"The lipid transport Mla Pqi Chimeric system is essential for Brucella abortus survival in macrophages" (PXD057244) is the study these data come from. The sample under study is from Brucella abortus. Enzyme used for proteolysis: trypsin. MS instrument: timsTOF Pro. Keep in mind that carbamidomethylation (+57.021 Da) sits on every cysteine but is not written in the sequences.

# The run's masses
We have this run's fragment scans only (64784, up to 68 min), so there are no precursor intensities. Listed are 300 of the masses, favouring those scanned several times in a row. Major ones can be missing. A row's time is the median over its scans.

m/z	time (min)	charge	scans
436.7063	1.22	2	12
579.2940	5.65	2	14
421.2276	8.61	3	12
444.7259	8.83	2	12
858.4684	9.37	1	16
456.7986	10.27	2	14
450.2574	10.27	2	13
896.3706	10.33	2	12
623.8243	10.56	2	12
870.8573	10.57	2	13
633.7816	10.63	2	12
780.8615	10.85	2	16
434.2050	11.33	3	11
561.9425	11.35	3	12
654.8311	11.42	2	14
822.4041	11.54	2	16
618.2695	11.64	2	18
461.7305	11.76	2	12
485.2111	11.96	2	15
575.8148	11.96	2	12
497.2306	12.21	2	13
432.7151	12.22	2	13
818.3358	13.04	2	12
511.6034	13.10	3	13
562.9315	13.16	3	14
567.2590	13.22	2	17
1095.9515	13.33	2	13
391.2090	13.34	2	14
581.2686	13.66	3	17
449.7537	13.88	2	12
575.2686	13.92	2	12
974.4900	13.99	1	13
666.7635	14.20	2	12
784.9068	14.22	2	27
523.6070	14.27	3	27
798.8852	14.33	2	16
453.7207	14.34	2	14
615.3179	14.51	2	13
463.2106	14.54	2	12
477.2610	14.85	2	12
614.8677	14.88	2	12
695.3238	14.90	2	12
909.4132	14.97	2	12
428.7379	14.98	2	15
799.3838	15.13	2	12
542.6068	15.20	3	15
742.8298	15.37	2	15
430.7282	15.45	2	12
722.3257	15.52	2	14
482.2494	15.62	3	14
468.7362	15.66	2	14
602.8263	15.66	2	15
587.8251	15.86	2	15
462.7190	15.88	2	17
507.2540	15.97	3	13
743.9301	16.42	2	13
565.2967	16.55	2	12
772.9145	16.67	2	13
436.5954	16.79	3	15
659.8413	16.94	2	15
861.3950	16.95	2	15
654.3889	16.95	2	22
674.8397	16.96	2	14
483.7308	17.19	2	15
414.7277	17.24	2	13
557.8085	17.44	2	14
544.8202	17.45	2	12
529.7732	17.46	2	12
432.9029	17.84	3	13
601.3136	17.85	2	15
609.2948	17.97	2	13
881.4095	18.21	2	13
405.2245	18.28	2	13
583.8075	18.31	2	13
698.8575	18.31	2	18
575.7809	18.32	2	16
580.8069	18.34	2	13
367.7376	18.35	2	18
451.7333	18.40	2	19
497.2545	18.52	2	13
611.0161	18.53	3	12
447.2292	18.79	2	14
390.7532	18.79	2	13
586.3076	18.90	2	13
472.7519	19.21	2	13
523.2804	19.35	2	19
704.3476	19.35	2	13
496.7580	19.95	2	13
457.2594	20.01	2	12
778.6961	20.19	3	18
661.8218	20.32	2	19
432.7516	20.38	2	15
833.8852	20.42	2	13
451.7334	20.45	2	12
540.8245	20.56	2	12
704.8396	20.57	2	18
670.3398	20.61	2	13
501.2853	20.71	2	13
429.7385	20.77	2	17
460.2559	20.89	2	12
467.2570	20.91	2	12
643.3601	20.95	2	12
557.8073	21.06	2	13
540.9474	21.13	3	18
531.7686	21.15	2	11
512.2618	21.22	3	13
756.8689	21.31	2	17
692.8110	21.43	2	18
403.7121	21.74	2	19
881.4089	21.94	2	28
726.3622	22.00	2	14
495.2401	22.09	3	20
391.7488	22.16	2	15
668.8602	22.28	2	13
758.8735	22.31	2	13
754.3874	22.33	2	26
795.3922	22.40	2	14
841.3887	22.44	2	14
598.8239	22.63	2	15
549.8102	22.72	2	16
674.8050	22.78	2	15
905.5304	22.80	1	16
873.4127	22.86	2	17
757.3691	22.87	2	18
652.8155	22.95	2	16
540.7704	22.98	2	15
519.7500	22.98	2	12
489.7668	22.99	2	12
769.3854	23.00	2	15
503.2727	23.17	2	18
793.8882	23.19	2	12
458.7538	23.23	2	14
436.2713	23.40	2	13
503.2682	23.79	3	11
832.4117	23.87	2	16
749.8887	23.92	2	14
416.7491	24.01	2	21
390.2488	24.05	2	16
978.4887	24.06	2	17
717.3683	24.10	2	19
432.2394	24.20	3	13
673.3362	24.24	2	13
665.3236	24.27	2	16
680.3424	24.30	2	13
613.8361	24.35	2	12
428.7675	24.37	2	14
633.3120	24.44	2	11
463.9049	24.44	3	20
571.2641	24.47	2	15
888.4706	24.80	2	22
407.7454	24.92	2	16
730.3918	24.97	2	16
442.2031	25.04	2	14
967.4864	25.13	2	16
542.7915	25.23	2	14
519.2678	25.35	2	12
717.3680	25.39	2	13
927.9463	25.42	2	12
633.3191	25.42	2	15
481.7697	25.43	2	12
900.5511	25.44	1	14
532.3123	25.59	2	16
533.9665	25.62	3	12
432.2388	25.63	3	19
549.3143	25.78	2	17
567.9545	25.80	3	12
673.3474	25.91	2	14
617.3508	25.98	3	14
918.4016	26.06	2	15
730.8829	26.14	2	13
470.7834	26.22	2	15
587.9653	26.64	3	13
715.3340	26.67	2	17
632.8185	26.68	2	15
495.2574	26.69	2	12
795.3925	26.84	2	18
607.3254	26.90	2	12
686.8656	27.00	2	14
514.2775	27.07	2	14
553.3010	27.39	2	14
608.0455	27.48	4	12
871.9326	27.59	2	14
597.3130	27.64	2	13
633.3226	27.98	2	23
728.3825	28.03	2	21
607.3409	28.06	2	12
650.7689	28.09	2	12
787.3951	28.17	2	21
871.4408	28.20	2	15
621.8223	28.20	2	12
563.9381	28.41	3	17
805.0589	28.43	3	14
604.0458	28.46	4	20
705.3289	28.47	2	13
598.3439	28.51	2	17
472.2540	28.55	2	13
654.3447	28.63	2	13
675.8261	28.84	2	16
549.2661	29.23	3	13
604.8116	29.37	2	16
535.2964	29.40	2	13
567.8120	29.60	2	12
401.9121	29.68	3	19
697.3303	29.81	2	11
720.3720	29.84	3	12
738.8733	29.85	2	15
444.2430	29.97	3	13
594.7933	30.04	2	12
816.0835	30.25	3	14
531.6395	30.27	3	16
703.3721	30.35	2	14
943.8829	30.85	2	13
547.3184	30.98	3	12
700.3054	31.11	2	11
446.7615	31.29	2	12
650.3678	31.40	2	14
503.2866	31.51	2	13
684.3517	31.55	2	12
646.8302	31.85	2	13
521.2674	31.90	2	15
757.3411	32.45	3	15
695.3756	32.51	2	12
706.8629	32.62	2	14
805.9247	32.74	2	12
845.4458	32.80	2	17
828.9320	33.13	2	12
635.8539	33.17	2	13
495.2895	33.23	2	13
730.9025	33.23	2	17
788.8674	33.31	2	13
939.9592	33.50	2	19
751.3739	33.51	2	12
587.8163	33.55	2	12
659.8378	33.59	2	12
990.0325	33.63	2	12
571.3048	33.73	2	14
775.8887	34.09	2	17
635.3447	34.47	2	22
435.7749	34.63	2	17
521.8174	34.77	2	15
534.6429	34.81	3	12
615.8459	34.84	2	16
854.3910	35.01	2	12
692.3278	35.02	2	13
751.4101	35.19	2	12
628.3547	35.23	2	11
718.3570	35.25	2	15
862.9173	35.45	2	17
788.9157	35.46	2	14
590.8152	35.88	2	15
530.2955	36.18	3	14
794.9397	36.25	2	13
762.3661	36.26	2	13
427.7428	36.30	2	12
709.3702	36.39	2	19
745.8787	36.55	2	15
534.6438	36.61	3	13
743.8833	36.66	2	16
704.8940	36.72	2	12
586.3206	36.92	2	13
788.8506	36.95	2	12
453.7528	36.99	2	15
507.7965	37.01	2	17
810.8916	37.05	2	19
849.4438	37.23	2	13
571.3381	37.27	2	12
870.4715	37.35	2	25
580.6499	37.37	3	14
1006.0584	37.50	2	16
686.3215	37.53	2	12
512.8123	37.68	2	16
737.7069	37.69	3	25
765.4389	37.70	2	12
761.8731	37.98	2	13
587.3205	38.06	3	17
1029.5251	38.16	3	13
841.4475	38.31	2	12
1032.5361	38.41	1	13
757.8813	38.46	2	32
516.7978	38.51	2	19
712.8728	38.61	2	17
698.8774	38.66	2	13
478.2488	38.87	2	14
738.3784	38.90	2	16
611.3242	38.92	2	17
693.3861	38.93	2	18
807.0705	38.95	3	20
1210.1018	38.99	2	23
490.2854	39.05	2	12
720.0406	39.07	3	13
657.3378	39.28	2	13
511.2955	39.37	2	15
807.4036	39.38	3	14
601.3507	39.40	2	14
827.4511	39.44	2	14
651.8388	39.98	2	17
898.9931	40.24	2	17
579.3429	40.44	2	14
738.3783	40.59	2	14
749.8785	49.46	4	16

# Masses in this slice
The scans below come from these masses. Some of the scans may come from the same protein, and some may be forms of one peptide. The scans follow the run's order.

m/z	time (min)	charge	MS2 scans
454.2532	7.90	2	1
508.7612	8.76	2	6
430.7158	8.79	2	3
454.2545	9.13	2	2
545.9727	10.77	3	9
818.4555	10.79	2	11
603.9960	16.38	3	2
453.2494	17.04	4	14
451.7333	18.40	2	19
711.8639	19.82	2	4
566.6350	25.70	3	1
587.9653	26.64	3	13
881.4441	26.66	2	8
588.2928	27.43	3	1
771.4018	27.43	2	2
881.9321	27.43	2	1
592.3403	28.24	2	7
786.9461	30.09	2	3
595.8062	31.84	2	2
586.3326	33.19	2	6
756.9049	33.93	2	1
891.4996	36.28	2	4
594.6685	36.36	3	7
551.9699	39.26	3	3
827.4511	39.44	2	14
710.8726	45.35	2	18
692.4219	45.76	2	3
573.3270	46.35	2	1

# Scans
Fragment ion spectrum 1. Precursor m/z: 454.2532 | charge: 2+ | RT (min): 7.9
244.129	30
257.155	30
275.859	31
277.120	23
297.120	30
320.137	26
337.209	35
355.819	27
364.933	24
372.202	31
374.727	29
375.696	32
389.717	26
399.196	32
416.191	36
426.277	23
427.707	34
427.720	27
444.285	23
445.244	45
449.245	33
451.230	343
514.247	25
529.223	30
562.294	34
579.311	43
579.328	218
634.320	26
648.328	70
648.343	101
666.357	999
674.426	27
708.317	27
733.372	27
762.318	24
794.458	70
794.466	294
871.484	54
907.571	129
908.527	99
Fragment assignments: internal-FE at 277.120 | precursor-H2O²⁺ at 445.244 | y3 at 451.230 | y4-NH3 at 562.294 | y4 at 579.328 | y5-H2O at 648.343 | y5 at 666.357 | y6 at 794.458
Proposed sequence: (+42.01)-AKSKFER
Probability correct: 98%
From: Elongation factor Tu (tuf1, Q2YM08)

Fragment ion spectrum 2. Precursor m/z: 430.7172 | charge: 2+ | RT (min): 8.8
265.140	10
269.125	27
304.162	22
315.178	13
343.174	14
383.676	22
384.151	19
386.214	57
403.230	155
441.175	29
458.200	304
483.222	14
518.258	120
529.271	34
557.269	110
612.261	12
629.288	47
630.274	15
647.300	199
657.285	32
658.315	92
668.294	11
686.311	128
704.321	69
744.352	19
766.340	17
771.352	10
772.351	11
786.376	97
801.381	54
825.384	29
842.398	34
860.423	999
Fragment assignments: y2 at 304.162 | a3 at 315.178 | b3 at 343.174 | y3 at 403.230 | b4-NH3 at 441.175 | b4 at 458.200 | y4 at 518.258 | a5 at 529.271 | b5 at 557.269 | y5-H2O at 629.288 | y5-NH3 at 630.274 | y5 at 647.300 | a6 at 658.315 | b6-H2O at 668.294 | b6 at 686.311 | y6-NH3 at 786.376 | precursor at 860.423
Proposed sequence: GREDVER
Probability correct: 99%
From: Elongation factor Tu (tuf1, Q2YM08)

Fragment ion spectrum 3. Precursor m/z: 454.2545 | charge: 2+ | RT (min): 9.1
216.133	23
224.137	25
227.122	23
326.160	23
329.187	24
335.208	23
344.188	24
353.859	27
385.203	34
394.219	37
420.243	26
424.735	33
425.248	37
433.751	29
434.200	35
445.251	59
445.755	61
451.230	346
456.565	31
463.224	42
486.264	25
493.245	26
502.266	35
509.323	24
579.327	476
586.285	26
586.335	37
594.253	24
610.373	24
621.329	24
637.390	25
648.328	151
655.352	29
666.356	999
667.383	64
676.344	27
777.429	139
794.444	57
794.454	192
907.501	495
The same precursor as scan 1. Shared peaks include scan 1's y3, y4, y5 and y6.
Fragment assignments: internal-KS at 216.133 | b2-H2O at 224.137 | b3 at 329.187 | y3-NH3 at 434.200 | precursor-H2O²⁺ at 445.251 | precursor-H2O²⁺ isotope at 445.755 | y3 at 451.230 | y4 at 579.327 | b5-H2O at 586.335 | y5 at 666.356 | y6-NH3 at 777.429 | y6 at 794.454 | precursor at 907.501
Proposed sequence: (+42.01)-AKSKFER
Probability correct: 99%
From: Elongation factor Tu (tuf1, Q2YM08)

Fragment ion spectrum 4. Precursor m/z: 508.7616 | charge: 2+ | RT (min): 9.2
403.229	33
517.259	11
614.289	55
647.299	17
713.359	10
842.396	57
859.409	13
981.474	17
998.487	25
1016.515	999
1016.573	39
Against scan 2, this peptide measures about 156.09 Da heavier. The peaks in common include scan 2's y3 and y5. Moved by the same mass: that scan's b4 to 614.289 (b6 here), b5 to 713.359 (b7 here), b6 to 842.396 (b8 here).
Fragment assignments: y3 at 403.229 | b6 at 614.289 | y5 at 647.299 | b7 at 713.359 | b8 at 842.396 | precursor at 1016.515
Proposed sequence: GVGREDVER
Probability correct: 90%
From: Elongation factor Tu (tuf1, Q2YM08)

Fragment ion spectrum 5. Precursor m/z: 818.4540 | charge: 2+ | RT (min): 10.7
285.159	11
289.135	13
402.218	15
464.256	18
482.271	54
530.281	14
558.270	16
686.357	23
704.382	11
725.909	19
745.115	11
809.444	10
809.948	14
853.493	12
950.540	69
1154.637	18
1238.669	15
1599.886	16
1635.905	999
Fragment assignments: b3 at 285.159 | internal-LCK at 402.218 | y4-H2O at 464.256 | y4 at 482.271 | b5 at 558.270 | b6 at 686.357 | y13²⁺ at 725.909 | precursor-H2O²⁺ at 809.444 | precursor-NH3²⁺ at 809.948 | y8 at 853.493 | y9 at 950.540 | b11 at 1154.637 | y11 at 1238.669 | precursor at 1635.905
Proposed sequence: GQVLCKPGSVKPHTK
Probability correct: 99%
From: Elongation factor Tu (tuf1, Q2YM08)

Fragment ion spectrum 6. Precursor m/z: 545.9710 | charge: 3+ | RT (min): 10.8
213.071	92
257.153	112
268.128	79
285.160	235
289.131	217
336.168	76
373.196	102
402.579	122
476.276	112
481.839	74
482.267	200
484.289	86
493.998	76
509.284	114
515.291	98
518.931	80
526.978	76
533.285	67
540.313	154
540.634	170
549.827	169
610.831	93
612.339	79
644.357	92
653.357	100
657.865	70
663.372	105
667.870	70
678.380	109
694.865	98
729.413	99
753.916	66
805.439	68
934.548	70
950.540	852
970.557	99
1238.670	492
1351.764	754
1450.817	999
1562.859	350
Same neutral mass as scan 5, in a different charge state and at about the same time. Shared peaks include that scan's b3, y4, y9 and y11.
Fragment assignments: b3-NH3 at 268.128 | b3 at 285.160 | internal-CK at 289.131 | internal-PHT at 336.168 | y4 at 482.267 | y11-H2O²⁺ at 610.831 | y12-NH3²⁺ at 667.870 | b13²⁺ at 694.865 | y9 at 950.540 | y11 at 1238.670 | y12 at 1351.764 | y13 at 1450.817
Proposed sequence: GQVLCKPGSVKPHTK
Probability correct: 90%
From: Elongation factor Tu (tuf1, Q2YM08)

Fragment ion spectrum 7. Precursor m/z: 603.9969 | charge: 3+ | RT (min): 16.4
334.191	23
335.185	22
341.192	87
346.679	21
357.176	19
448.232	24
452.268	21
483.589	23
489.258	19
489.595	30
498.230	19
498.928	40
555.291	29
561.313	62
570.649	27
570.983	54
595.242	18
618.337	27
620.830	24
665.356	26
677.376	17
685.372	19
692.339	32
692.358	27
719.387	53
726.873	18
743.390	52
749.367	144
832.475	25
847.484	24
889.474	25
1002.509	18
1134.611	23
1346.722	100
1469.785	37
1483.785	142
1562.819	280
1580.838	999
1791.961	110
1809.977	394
Fragment assignments: internal-PHV at 334.191 | y3 at 341.192 | y6²⁺ at 346.679 | internal-PHVN at 448.232 | y5 at 555.291 | internal-PHVNI at 561.313 | internal-PHVNIG at 618.337 | y13-NH3²⁺ at 665.356 | b6 at 677.376 | y7 at 749.367 | b8 at 847.484 | y10-H2O at 1002.509 | y13 at 1346.722 | b14 at 1469.785 | y14 at 1483.785 | y15-H2O at 1562.819 | y15 at 1580.838 | precursor at 1809.977
Proposed sequence: TKPHVNIGTIGHVDHGK
Probability correct: 99%
From: Elongation factor Tu (tuf1, Q2YM08)

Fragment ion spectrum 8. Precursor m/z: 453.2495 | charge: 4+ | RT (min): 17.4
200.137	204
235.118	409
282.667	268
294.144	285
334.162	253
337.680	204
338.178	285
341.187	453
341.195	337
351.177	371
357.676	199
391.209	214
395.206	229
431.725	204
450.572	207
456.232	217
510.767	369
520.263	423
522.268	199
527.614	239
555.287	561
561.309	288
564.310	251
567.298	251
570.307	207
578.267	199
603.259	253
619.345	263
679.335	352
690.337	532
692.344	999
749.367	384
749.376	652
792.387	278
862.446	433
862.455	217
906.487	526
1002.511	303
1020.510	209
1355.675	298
Same neutral mass as scan 7, at another charge. Recurring here: scan 7's y3, y5 and y7.
Fragment assignments: y3 at 341.195 | internal-HVN at 351.177 | y8²⁺ at 431.725 | y10²⁺ at 510.767 | y15³⁺ at 527.614 | y5 at 555.287 | internal-PHVNI at 561.309 | y11²⁺ at 567.298 | y16³⁺ at 570.307 | b12-H2O²⁺ at 619.345 | y6 at 692.344 | y7 at 749.367 | y8 at 862.455 | y10-H2O at 1002.511 | y10 at 1020.510
Proposed sequence: TKPHVNIGTIGHVDHGK
Probability correct: 99%
From: Elongation factor Tu (tuf1, Q2YM08)

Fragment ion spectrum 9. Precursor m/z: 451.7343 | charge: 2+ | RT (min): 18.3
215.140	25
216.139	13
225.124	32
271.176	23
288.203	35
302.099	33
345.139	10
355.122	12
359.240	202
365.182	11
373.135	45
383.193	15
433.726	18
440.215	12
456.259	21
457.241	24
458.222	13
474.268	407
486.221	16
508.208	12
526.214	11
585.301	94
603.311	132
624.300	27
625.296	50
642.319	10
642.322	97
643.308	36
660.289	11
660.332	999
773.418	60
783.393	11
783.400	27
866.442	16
Fragment assignments: a2 at 215.140 | b2-H2O at 225.124 | y2-NH3 at 271.176 | y2 at 288.203 | internal-GED at 302.099 | y3 at 359.240 | internal-GEDA at 373.135 | y4-H2O at 456.259 | y4-NH3 at 457.241 | y4 at 474.268 | b5-H2O at 526.214 | y5-H2O at 585.301 | y5 at 603.311 | y6-H2O at 642.319 | y6-NH3 at 643.308 | y6 at 660.332 | y7 at 773.418
Proposed sequence: ELGEDAIR
Probability correct: 99%
From: Elongation factor Tu (tuf1, Q2YM08)

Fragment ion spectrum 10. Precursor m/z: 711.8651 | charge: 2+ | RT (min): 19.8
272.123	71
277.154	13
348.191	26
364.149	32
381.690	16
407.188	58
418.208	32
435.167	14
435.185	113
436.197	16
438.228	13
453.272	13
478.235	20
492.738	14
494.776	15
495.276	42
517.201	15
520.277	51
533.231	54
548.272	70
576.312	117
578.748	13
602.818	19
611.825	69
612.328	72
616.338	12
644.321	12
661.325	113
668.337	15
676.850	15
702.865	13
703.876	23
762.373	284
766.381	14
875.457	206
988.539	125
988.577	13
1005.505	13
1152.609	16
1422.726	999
Fragment assignments: b3 at 272.123 | internal-YI at 277.154 | internal-AYI at 348.191 | internal-EAY at 364.149 | y7²⁺ at 381.690 | y4 at 418.208 | b4 at 435.185 | y8²⁺ at 438.228 | y9²⁺ at 494.776 | a5 at 520.277 | y5 at 533.231 | b5 at 548.272 | y10²⁺ at 576.312 | y11-H2O²⁺ at 602.818 | y11²⁺ at 611.825 | y11²⁺ isotope at 612.328 | y6 at 661.325 | precursor-H2O²⁺ at 702.865 | y7 at 762.373 | y8 at 875.457 | y9 at 988.539 | precursor at 1422.726
Proposed sequence: AEAYILTKDEGGR
Probability correct: 99%
From: Elongation factor Tu (tuf1, Q2YM08)

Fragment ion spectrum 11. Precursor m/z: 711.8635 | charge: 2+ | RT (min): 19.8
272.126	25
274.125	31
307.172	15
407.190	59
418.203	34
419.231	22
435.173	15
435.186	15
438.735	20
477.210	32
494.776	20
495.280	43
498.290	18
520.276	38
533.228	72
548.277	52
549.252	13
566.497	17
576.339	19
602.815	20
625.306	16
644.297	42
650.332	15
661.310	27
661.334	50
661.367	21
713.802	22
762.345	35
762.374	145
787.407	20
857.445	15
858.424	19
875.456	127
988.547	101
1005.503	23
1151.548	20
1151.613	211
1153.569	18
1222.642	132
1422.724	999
The same precursor as scan 10 and at about the same time. Recurring here: that scan's b5, y4, y5, y6, y7, y8, y9 and y9²⁺.
Fragment assignments: b3 at 272.126 | a4 at 407.190 | y4 at 418.203 | b4 at 435.186 | y9²⁺ at 494.776 | a5 at 520.276 | y5 at 533.228 | b5 at 548.277 | y11-H2O²⁺ at 602.815 | y6-NH3 at 644.297 | y6 at 661.334 | b6 at 661.367 | y7 at 762.374 | y8-H2O at 857.445 | y8-NH3 at 858.424 | y8 at 875.456 | y9 at 988.547 | y10 at 1151.613 | y11 at 1222.642 | precursor at 1422.724
Proposed sequence: AEAYILTKDEGGR
Probability correct: 99%
From: Elongation factor Tu (tuf1, Q2YM08)

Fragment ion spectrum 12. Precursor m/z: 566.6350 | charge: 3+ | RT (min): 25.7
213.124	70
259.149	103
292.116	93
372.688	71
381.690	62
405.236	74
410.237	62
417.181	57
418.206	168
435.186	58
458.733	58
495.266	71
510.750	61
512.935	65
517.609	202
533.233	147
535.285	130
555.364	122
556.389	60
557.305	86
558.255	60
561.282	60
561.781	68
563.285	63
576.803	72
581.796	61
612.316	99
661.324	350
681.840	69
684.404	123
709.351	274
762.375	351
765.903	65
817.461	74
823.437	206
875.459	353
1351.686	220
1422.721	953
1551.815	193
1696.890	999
Compared with scan 10, the neutral mass is about 275.17 Da heavier. Shared peaks include scan 10's y4, y5, y6, y7, y7²⁺ and y8. Moved by the same mass: that scan's b5 to 823.437 (b7 here).
Fragment assignments: y7-H2O²⁺ at 372.688 | y7²⁺ at 381.690 | y4 at 418.206 | internal-AEAY at 435.186 | y14³⁺ at 517.609 | y5 at 533.233 | y6 at 661.324 | y7 at 762.375 | b7 at 823.437 | y8 at 875.459 | y12 at 1351.686 | y13 at 1422.721
Proposed sequence: FKAEAYILTKDEGGR
Probability correct: 99%
From: Elongation factor Tu (tuf1, Q2YM08)

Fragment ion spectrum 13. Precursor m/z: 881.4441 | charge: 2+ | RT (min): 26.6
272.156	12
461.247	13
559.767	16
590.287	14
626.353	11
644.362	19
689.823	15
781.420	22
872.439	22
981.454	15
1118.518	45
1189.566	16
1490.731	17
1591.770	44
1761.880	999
Fragment assignments: b3 at 272.156 | y4 at 461.247 | y9²⁺ at 559.767 | y5 at 590.287 | b7-H2O at 626.353 | b7 at 644.362 | b8 at 781.420 | precursor-H2O²⁺ at 872.439 | y8 at 981.454 | y9 at 1118.518 | y10 at 1189.566 | y13 at 1490.731 | y14 at 1591.770 | precursor at 1761.880
Proposed sequence: GITISTAHVEYETANR
Probability correct: 90%
From: Elongation factor Tu (tuf1, Q2YM08)

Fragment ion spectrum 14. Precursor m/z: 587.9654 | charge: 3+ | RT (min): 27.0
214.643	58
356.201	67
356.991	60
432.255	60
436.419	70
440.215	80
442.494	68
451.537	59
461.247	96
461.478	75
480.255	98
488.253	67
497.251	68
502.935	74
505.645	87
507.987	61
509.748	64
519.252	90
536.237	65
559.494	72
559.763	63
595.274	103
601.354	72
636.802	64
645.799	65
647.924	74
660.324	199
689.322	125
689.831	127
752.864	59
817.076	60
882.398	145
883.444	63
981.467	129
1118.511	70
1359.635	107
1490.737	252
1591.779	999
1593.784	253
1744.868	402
Same neutral mass as scan 13, in a different charge state and at about the same time. Recurring here: scan 13's y4, y8, y9, y9²⁺, y13 and y14.
Fragment assignments: y4 at 461.247 | y9²⁺ at 559.763 | y10²⁺ at 595.274 | y11-H2O²⁺ at 636.802 | y11²⁺ at 645.799 | y12²⁺ at 689.322 | y7 at 882.398 | y8 at 981.467 | y9 at 1118.511 | y12-H2O at 1359.635 | y13 at 1490.737 | y14 at 1591.779
Proposed sequence: GITISTAHVEYETANR
Probability correct: 99%
From: Elongation factor Tu (tuf1, Q2YM08)

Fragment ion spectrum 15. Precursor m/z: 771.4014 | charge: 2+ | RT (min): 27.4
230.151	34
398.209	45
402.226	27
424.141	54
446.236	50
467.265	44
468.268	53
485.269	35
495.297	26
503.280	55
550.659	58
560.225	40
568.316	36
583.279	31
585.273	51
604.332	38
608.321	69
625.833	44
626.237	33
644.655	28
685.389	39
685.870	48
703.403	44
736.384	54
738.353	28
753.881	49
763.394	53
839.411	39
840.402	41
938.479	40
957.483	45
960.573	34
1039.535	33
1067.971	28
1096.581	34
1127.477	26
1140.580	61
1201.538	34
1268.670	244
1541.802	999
Fragment assignments: b5-H2O at 485.269 | b5 at 503.280 | b6 at 604.332 | y11-H2O²⁺ at 625.833 | b7-H2O at 685.389 | b7 at 703.403 | y6 at 738.353 | y7 at 839.411 | y8 at 938.479 | y9 at 1039.535 | y10 at 1140.580 | y11 at 1268.670 | precursor at 1541.802
Proposed sequence: ATTKTTVTGVEMFR
Probability correct: 90%
From: Elongation factor Tu (tuf1, Q2YM08)

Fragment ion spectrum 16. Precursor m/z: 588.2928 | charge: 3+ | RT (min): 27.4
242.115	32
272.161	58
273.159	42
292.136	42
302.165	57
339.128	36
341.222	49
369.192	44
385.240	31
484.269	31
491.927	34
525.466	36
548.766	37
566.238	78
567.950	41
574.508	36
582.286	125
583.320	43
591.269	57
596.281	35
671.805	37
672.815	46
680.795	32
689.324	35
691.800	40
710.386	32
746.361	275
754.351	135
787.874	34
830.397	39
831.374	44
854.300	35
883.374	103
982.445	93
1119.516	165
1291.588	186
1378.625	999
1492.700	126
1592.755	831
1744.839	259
Compared with scan 14, this peptide measures about 0.98 Da heavier. Moved by the same mass: that scan's y7 to 883.374, y8 to 982.445, y9 to 1119.516, y14 to 1592.755.
Fragment assignments: b3 at 272.161 | b4 at 385.240 | precursor-H2O³⁺ at 582.286 | y5 at 591.269 | y13²⁺ at 746.361 | y6 at 754.351 | y14-H2O²⁺ at 787.874 | y7 at 883.374 | y8 at 982.445 | y9 at 1119.516 | y11 at 1291.588 | y12 at 1378.625 | y14 at 1592.755
Proposed sequence: GITISTAHVEYETAN(+0.98)R
Probability correct: 95%
From: Elongation factor Tu (tuf1, Q2YM08)

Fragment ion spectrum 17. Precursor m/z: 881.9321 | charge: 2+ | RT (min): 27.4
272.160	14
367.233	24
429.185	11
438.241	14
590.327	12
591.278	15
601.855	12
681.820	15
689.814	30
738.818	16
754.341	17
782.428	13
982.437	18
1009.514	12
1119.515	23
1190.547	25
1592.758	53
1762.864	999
Same neutral mass as scan 16, at another charge and at about the same time. Shared peaks include that scan's b3, y5, y6, y8, y9 and y14.
Fragment assignments: b3 at 272.160 | b4-H2O at 367.233 | y5 at 591.278 | y12²⁺ at 689.814 | y6 at 754.341 | y8 at 982.437 | b10 at 1009.514 | y9 at 1119.515 | y10 at 1190.547 | y14 at 1592.758 | precursor at 1762.864
Proposed sequence: GITISTAHVEYETAN(+0.98)R
Probability correct: 90%
From: Elongation factor Tu (tuf1, Q2YM08)

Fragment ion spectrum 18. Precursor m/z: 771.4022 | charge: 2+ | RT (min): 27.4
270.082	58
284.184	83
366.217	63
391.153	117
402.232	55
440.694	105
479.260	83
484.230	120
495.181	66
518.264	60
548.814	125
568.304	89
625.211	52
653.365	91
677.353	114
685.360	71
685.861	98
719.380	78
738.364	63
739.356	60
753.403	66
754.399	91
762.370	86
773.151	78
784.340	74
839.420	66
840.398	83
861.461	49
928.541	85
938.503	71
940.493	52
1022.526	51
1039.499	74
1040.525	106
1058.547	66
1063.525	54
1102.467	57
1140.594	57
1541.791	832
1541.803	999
The same precursor as scan 15 and at about the same time. Recurring here: scan 15's y6, y7 and y10.
Fragment assignments: b4 at 402.232 | y12²⁺ at 685.360 | y12²⁺ isotope at 685.861 | y6 at 738.364 | y7 at 839.420 | b9 at 861.461 | y10 at 1140.594 | precursor at 1541.803
Proposed sequence: ATTKTTVTGVEMFR
Probability correct: 90%
From: Elongation factor Tu (tuf1, Q2YM08)

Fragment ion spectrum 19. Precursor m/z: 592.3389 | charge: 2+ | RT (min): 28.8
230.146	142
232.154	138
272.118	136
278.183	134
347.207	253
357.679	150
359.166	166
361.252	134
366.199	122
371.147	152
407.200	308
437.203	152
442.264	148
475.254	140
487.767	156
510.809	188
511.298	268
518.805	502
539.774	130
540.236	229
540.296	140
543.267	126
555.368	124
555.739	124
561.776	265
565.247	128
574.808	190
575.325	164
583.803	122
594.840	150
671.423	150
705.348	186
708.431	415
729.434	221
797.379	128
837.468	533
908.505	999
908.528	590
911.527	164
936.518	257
Fragment assignments: y2-H2O at 230.146 | b3 at 347.207 | y9²⁺ at 518.805 | y6 at 708.431 | y7 at 837.468 | y8 at 908.505 | a8 at 908.528 | b8 at 936.518
Proposed sequence: FKAEAYILTK
Probability correct: 99%
From: Elongation factor Tu (tuf1, Q2YM08)

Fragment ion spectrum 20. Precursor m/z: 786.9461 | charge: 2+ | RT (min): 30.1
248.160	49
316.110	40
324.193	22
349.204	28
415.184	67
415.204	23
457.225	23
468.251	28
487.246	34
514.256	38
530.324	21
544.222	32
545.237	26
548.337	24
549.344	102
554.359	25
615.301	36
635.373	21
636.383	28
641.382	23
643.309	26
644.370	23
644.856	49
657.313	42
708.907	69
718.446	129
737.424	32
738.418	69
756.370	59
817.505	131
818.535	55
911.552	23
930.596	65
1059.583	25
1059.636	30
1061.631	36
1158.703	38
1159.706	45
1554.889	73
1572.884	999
Fragment assignments: y2 at 248.160 | internal-GEE at 316.110 | y3 at 349.204 | b4 at 415.184 | b5 at 514.256 | y10²⁺ at 530.324 | y5 at 548.337 | y12-H2O²⁺ at 635.373 | y12²⁺ at 644.370 | y13²⁺ at 708.907 | y7 at 718.446 | y14²⁺ at 737.424 | b7 at 756.370 | y8 at 817.505 | y9 at 930.596 | y10 at 1059.636 | y11 at 1158.703 | y11 isotope at 1159.706 | precursor at 1572.884
Proposed sequence: VGEEVEIVGIKATTK
Probability correct: 99%
From: Elongation factor Tu (tuf1, Q2YM08)

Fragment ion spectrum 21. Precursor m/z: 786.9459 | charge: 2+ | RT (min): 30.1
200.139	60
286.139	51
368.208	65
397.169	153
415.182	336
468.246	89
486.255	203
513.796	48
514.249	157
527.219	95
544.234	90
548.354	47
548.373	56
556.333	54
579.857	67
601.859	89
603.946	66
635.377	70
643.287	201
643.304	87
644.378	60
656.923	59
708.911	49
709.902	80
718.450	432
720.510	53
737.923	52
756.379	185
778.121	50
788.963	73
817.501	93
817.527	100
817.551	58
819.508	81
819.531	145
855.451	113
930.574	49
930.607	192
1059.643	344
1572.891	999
Same precursor as scan 20 and at about the same time. Recurring here: scan 20's b4, b5, b7, y7, y9, y10, y12²⁺ and y13²⁺.
Fragment assignments: internal-KA at 200.139 | b3 at 286.139 | b4-H2O at 397.169 | b4 at 415.182 | a5 at 486.255 | b5 at 514.249 | y11²⁺ at 579.857 | y12-H2O²⁺ at 635.377 | b6 at 643.287 | y12²⁺ at 644.378 | y13²⁺ at 708.911 | y7 at 718.450 | b7 at 756.379 | y8 at 817.527 | b8 at 855.451 | y9 at 930.607 | y10 at 1059.643 | precursor at 1572.891
Proposed sequence: VGEEVEIVGIKATTK
Probability correct: 99%
From: Elongation factor Tu (tuf1, Q2YM08)

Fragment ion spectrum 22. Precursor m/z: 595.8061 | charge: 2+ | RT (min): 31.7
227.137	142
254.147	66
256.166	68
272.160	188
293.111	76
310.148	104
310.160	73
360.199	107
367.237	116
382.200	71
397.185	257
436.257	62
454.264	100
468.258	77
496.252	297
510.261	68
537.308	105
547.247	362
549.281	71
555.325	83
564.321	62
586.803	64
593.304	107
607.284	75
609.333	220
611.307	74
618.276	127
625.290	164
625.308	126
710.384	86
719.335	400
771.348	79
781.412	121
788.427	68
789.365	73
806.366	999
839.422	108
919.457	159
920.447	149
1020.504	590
Relative to scan 13, the neutral mass is about 571.28 Da lighter. The peaks in common include that scan's b3 and b8. Shifted by that mass: scan 13's y9 to 547.247 (y4 here), y10 to 618.276 (y5 here), y13 to 919.457 (y8 here), y14 to 1020.504 (y9 here).
Fragment assignments: b3-H2O at 254.147 | b3 at 272.160 | y2-H2O at 293.111 | internal-TAH at 310.148 | b4-H2O at 367.237 | internal-STAH at 397.185 | b5-H2O at 454.264 | y4 at 547.247 | precursor-H2O²⁺ at 586.803 | y5 at 618.276 | y6 at 719.335 | b8 at 781.412 | y7 at 806.366 | y8 at 919.457 | y9 at 1020.504
Proposed sequence: GITISTAHVEY
Probability correct: 99%
From: Elongation factor Tu (tuf1, Q2YM08)

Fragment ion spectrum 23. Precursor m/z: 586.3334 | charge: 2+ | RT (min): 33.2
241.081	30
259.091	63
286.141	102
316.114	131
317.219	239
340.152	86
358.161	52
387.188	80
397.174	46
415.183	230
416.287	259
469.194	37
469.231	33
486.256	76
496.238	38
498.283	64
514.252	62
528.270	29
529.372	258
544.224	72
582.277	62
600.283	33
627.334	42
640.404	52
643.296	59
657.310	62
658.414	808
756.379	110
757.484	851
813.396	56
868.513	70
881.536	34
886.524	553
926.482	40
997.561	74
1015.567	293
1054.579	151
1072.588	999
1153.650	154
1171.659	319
Compared with scan 21, this peptide measures about 401.23 Da lighter. The peaks in common include that scan's b3, b4, b5, b6 and b7. Moved by the same mass: that scan's y7 to 317.219 (y3 here), y9 to 529.372 (y5 here), y10 to 658.414 (y6 here).
Fragment assignments: internal-EE-H2O at 241.081 | internal-EE at 259.091 | b3 at 286.141 | internal-GEE at 316.114 | y3 at 317.219 | internal-EEV-H2O at 340.152 | internal-EEV at 358.161 | a4 at 387.188 | b4-H2O at 397.174 | b4 at 415.183 | y4 at 416.287 | a5 at 486.256 | b5-H2O at 496.238 | b5 at 514.252 | y5 at 529.372 | y6-H2O at 640.404 | b6 at 643.296 | y6 at 658.414 | b7 at 756.379 | y7 at 757.484 | y8-H2O at 868.513 | y8 at 886.524 | y9-H2O at 997.561 | y9 at 1015.567 | y10-H2O at 1054.579 | y10 at 1072.588 | precursor at 1171.659
Proposed sequence: VGEEVEIVGIK
Probability correct: 99%
From: Elongation factor Tu (tuf1, Q2YM08)

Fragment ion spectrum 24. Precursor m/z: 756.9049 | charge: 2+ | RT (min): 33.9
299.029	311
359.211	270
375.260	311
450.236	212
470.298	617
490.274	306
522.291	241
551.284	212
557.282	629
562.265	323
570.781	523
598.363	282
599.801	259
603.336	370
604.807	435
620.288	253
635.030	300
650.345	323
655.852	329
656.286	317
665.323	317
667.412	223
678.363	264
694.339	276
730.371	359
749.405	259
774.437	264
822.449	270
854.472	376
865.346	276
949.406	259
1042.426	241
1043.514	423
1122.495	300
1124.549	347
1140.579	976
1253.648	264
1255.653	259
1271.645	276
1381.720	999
Fragment assignments: b4 at 470.298 | b11-NH3²⁺ at 562.265 | b11²⁺ at 570.781 | b5 at 598.363 | y8 at 730.371 | b8 at 854.472 | y11 at 1043.514 | b11 at 1140.579 | b12 at 1253.648 | y13 at 1271.645 | b14 at 1381.720
Proposed sequence: KLLDQGQAGDNIGAL
Probability correct: 99%
From: Elongation factor Tu (tuf1, Q2YM08)

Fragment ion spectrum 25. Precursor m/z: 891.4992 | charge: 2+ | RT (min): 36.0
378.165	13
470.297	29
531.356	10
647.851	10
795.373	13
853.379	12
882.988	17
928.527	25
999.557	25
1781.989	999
Fragment assignments: b4 at 470.297 | y13-H2O²⁺ at 647.851 | precursor-NH3²⁺ at 882.988 | y9 at 928.527 | y10 at 999.557 | precursor at 1781.989
Proposed sequence: KLLDQGQAGDNIGALIR
Probability correct: 60%
From: Elongation factor Tu (tuf1, Q2YM08), if the peptide is right

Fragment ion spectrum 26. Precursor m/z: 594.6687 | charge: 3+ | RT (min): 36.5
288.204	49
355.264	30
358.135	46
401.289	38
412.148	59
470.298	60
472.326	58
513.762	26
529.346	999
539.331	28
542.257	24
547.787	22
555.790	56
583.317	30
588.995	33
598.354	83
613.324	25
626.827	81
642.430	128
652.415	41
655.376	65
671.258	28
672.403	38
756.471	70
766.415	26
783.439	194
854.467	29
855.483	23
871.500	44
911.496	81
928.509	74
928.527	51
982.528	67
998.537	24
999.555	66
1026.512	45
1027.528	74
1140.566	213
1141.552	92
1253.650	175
Compared with scan 24, the neutral mass is about 269.19 Da heavier. Shared peaks include scan 24's b4, b5, b8, b11 and b12. Moved by the same mass: scan 24's y8 to 999.555 (y10 here).
Fragment assignments: y2 at 288.204 | b3 at 355.264 | internal-AGDN at 358.135 | y3 at 401.289 | b4 at 470.298 | y4 at 472.326 | b10²⁺ at 513.762 | y5 at 529.346 | y11-NH3²⁺ at 555.790 | precursor-NH3³⁺ at 588.995 | b5 at 598.354 | y6 at 642.430 | b6 at 655.376 | y7 at 756.471 | b7-NH3 at 766.415 | b7 at 783.439 | b8 at 854.467 | y8 at 871.500 | b9 at 911.496 | y9 at 928.527 | y10-NH3 at 982.528 | y10 at 999.555 | b10 at 1026.512 | b11 at 1140.566 | b12 at 1253.650
Proposed sequence: KLLDQGQAGDNIGALIR
Probability correct: 99%
From: Elongation factor Tu (tuf1, Q2YM08)

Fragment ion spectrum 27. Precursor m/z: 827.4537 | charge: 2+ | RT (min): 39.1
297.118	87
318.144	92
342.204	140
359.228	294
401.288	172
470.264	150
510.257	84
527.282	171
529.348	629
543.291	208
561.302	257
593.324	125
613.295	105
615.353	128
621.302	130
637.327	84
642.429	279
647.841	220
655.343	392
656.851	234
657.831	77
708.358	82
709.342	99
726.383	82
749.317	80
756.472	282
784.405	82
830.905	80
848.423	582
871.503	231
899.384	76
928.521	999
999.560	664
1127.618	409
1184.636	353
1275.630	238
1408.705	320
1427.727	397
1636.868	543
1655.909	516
Relative to scan 26, the neutral mass is about 128.09 Da lighter. Recurring here: scan 26's y3, y5, y6, y7, y8, y9 and y10. Shifted by that mass: scan 26's b4 to 342.204 (b3 here), b5 to 470.264 (b4 here), b6 to 527.282 (b5 here), b7 to 655.343 (b6 here), b8 to 726.383 (b7 here).
Fragment assignments: b3 at 342.204 | y3 at 401.288 | b4 at 470.264 | b5-NH3 at 510.257 | b5 at 527.282 | y5 at 529.348 | b6-H2O at 637.327 | y6 at 642.429 | y13-H2O²⁺ at 647.841 | b6 at 655.343 | y13²⁺ at 656.851 | b7 at 726.383 | y7 at 756.472 | y8 at 871.503 | y9 at 928.521 | y10 at 999.560 | y11 at 1127.618 | y12 at 1184.636 | y14 at 1427.727
Proposed sequence: LLDQGQAGDNIGALIR
Probability correct: 99%
From: Elongation factor Tu (tuf1, Q2YM08)

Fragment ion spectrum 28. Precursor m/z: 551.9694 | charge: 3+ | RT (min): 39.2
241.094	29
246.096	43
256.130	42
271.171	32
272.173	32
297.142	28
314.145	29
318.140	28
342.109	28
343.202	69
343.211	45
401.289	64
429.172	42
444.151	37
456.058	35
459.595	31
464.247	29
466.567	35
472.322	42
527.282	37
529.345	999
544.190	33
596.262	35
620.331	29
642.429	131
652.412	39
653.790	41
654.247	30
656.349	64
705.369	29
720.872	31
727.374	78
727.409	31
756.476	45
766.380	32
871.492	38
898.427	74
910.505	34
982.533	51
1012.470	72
The same neutral mass as scan 27, at another charge and at about the same time. Shared peaks include that scan's b5, y3, y5, y6, y7 and y8.
Fragment assignments: internal-QGQ at 314.145 | y3 at 401.289 | internal-DQGQ at 429.172 | y4 at 472.322 | b5 at 527.282 | y5 at 529.345 | y6 at 642.429 | y7 at 756.476 | b8-NH3 at 766.380 | y8 at 871.492 | b9 at 898.427 | y9-H2O at 910.505 | y10-NH3 at 982.533 | b10 at 1012.470
Proposed sequence: LLDQGQAGDNIGALIR
Probability correct: 90%
From: Elongation factor Tu (tuf1, Q2YM08)

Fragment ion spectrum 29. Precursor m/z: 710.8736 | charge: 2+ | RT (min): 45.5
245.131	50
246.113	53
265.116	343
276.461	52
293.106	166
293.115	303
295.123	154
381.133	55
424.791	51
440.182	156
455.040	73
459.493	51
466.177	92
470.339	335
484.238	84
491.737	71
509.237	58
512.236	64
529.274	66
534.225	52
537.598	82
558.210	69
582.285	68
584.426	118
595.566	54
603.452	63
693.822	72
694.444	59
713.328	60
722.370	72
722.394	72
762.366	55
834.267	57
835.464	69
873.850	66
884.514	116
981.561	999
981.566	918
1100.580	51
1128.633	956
Fragment assignments: internal-FP at 245.131 | a2 at 265.116 | b2 at 293.115 | b3 at 440.182 | y4 at 470.339 | internal-PGDEI at 512.236 | y6-H2O at 694.444 | y8 at 884.514 | y9 at 981.561 | y10 at 1128.633
Proposed sequence: YEFPGDEIPIIK
Probability correct: 90%
From: Elongation factor Tu (tuf1, Q2YM08)

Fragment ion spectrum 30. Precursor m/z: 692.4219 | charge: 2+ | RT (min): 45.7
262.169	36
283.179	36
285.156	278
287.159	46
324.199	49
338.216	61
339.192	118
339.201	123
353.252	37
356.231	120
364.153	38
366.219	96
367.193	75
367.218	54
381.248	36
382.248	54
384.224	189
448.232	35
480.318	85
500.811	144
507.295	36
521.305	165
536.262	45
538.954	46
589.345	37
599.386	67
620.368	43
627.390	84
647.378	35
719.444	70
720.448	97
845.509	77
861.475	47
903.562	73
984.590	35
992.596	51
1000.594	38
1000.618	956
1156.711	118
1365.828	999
Fragment assignments: b3 at 285.156 | y3-H2O at 356.231 | b4-H2O at 366.219 | b4-NH3 at 367.193 | internal-VPAI at 381.248 | b4 at 384.224 | internal-PAIVV at 480.318 | y9²⁺ at 500.811 | y4 at 521.305 | y5 at 620.368 | internal-PAIVVF at 627.390 | b7-H2O at 647.378 | y6 at 719.444 | b9-H2O at 845.509 | y8 at 903.562 | b10-H2O at 992.596 | y9 at 1000.618 | y11 at 1156.711
Proposed sequence: QVGVPAIVVFLNK
Probability correct: 99%
From: Elongation factor Tu (tuf1, Q2YM08)

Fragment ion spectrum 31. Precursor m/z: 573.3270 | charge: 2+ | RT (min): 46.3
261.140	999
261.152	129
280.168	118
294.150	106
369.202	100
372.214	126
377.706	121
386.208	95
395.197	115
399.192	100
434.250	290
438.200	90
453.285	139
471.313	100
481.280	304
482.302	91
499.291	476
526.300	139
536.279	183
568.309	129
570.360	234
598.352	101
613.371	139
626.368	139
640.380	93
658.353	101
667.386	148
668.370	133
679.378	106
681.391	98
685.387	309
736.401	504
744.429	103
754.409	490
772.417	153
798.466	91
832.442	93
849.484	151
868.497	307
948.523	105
Fragment assignments: y2 at 261.140 | b5 at 386.208 | b6-H2O at 481.280 | b6 at 499.291 | a7 at 570.360 | b7 at 598.352 | b8-H2O at 667.386 | b8 at 685.387 | b9-H2O at 754.409 | b9 at 772.417
Proposed sequence: TVGAGIVSSIIE
Probability correct: 99%
From: Elongation factor Tu (tuf1, Q2YM08)

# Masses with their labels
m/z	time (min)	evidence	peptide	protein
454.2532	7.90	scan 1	(+42.01)-AKSKFER	tuf1
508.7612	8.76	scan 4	GVGREDVER	tuf1
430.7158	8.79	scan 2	GREDVER	tuf1
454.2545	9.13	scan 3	(+42.01)-AKSKFER	tuf1
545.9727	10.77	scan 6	GQVLCKPGSVKPHTK	tuf1
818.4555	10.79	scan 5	GQVLCKPGSVKPHTK	tuf1
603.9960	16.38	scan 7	TKPHVNIGTIGHVDHGK	tuf1
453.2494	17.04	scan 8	TKPHVNIGTIGHVDHGK	tuf1
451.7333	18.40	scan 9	ELGEDAIR	tuf1
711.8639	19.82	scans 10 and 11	AEAYILTKDEGGR	tuf1
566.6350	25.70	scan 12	FKAEAYILTKDEGGR	tuf1
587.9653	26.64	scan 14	GITISTAHVEYETANR	tuf1
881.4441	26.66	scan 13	GITISTAHVEYETANR	tuf1
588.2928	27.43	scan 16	GITISTAHVEYETAN(+0.98)R	tuf1
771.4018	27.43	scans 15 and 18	ATTKTTVTGVEMFR	tuf1
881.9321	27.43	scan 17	GITISTAHVEYETAN(+0.98)R	tuf1
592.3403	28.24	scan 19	FKAEAYILTK	tuf1
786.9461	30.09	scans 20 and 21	VGEEVEIVGIKATTK	tuf1
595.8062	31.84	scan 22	GITISTAHVEY	tuf1
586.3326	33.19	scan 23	VGEEVEIVGIK	tuf1
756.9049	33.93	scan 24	KLLDQGQAGDNIGAL	tuf1
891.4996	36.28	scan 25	KLLDQGQAGDNIGALIR (uncertain)	tuf1, if the peptide is right
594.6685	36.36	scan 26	KLLDQGQAGDNIGALIR	tuf1
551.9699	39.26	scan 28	LLDQGQAGDNIGALIR	tuf1
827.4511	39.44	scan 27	LLDQGQAGDNIGALIR	tuf1
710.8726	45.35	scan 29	YEFPGDEIPIIK	tuf1
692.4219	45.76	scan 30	QVGVPAIVVFLNK	tuf1
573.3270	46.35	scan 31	TVGAGIVSSIIE	tuf1

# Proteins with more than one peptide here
- Scans 1, 2, 3, 4, 5, 6, 7, 8, 9, 10, 11, 12, 13, 14, 15, 16, 17, 18, 19, 20, 21, 22, 23, 24, 26, 27, 28, 29, 30 and 31: 20 peptides of Elongation factor Tu (tuf1, Q2YM08). These scans cover residues 2-25, 55-70, 120-132, 156-167, 180-187, 236-316 and 380-391 of its 391 residues. Scan 25 may belong here too.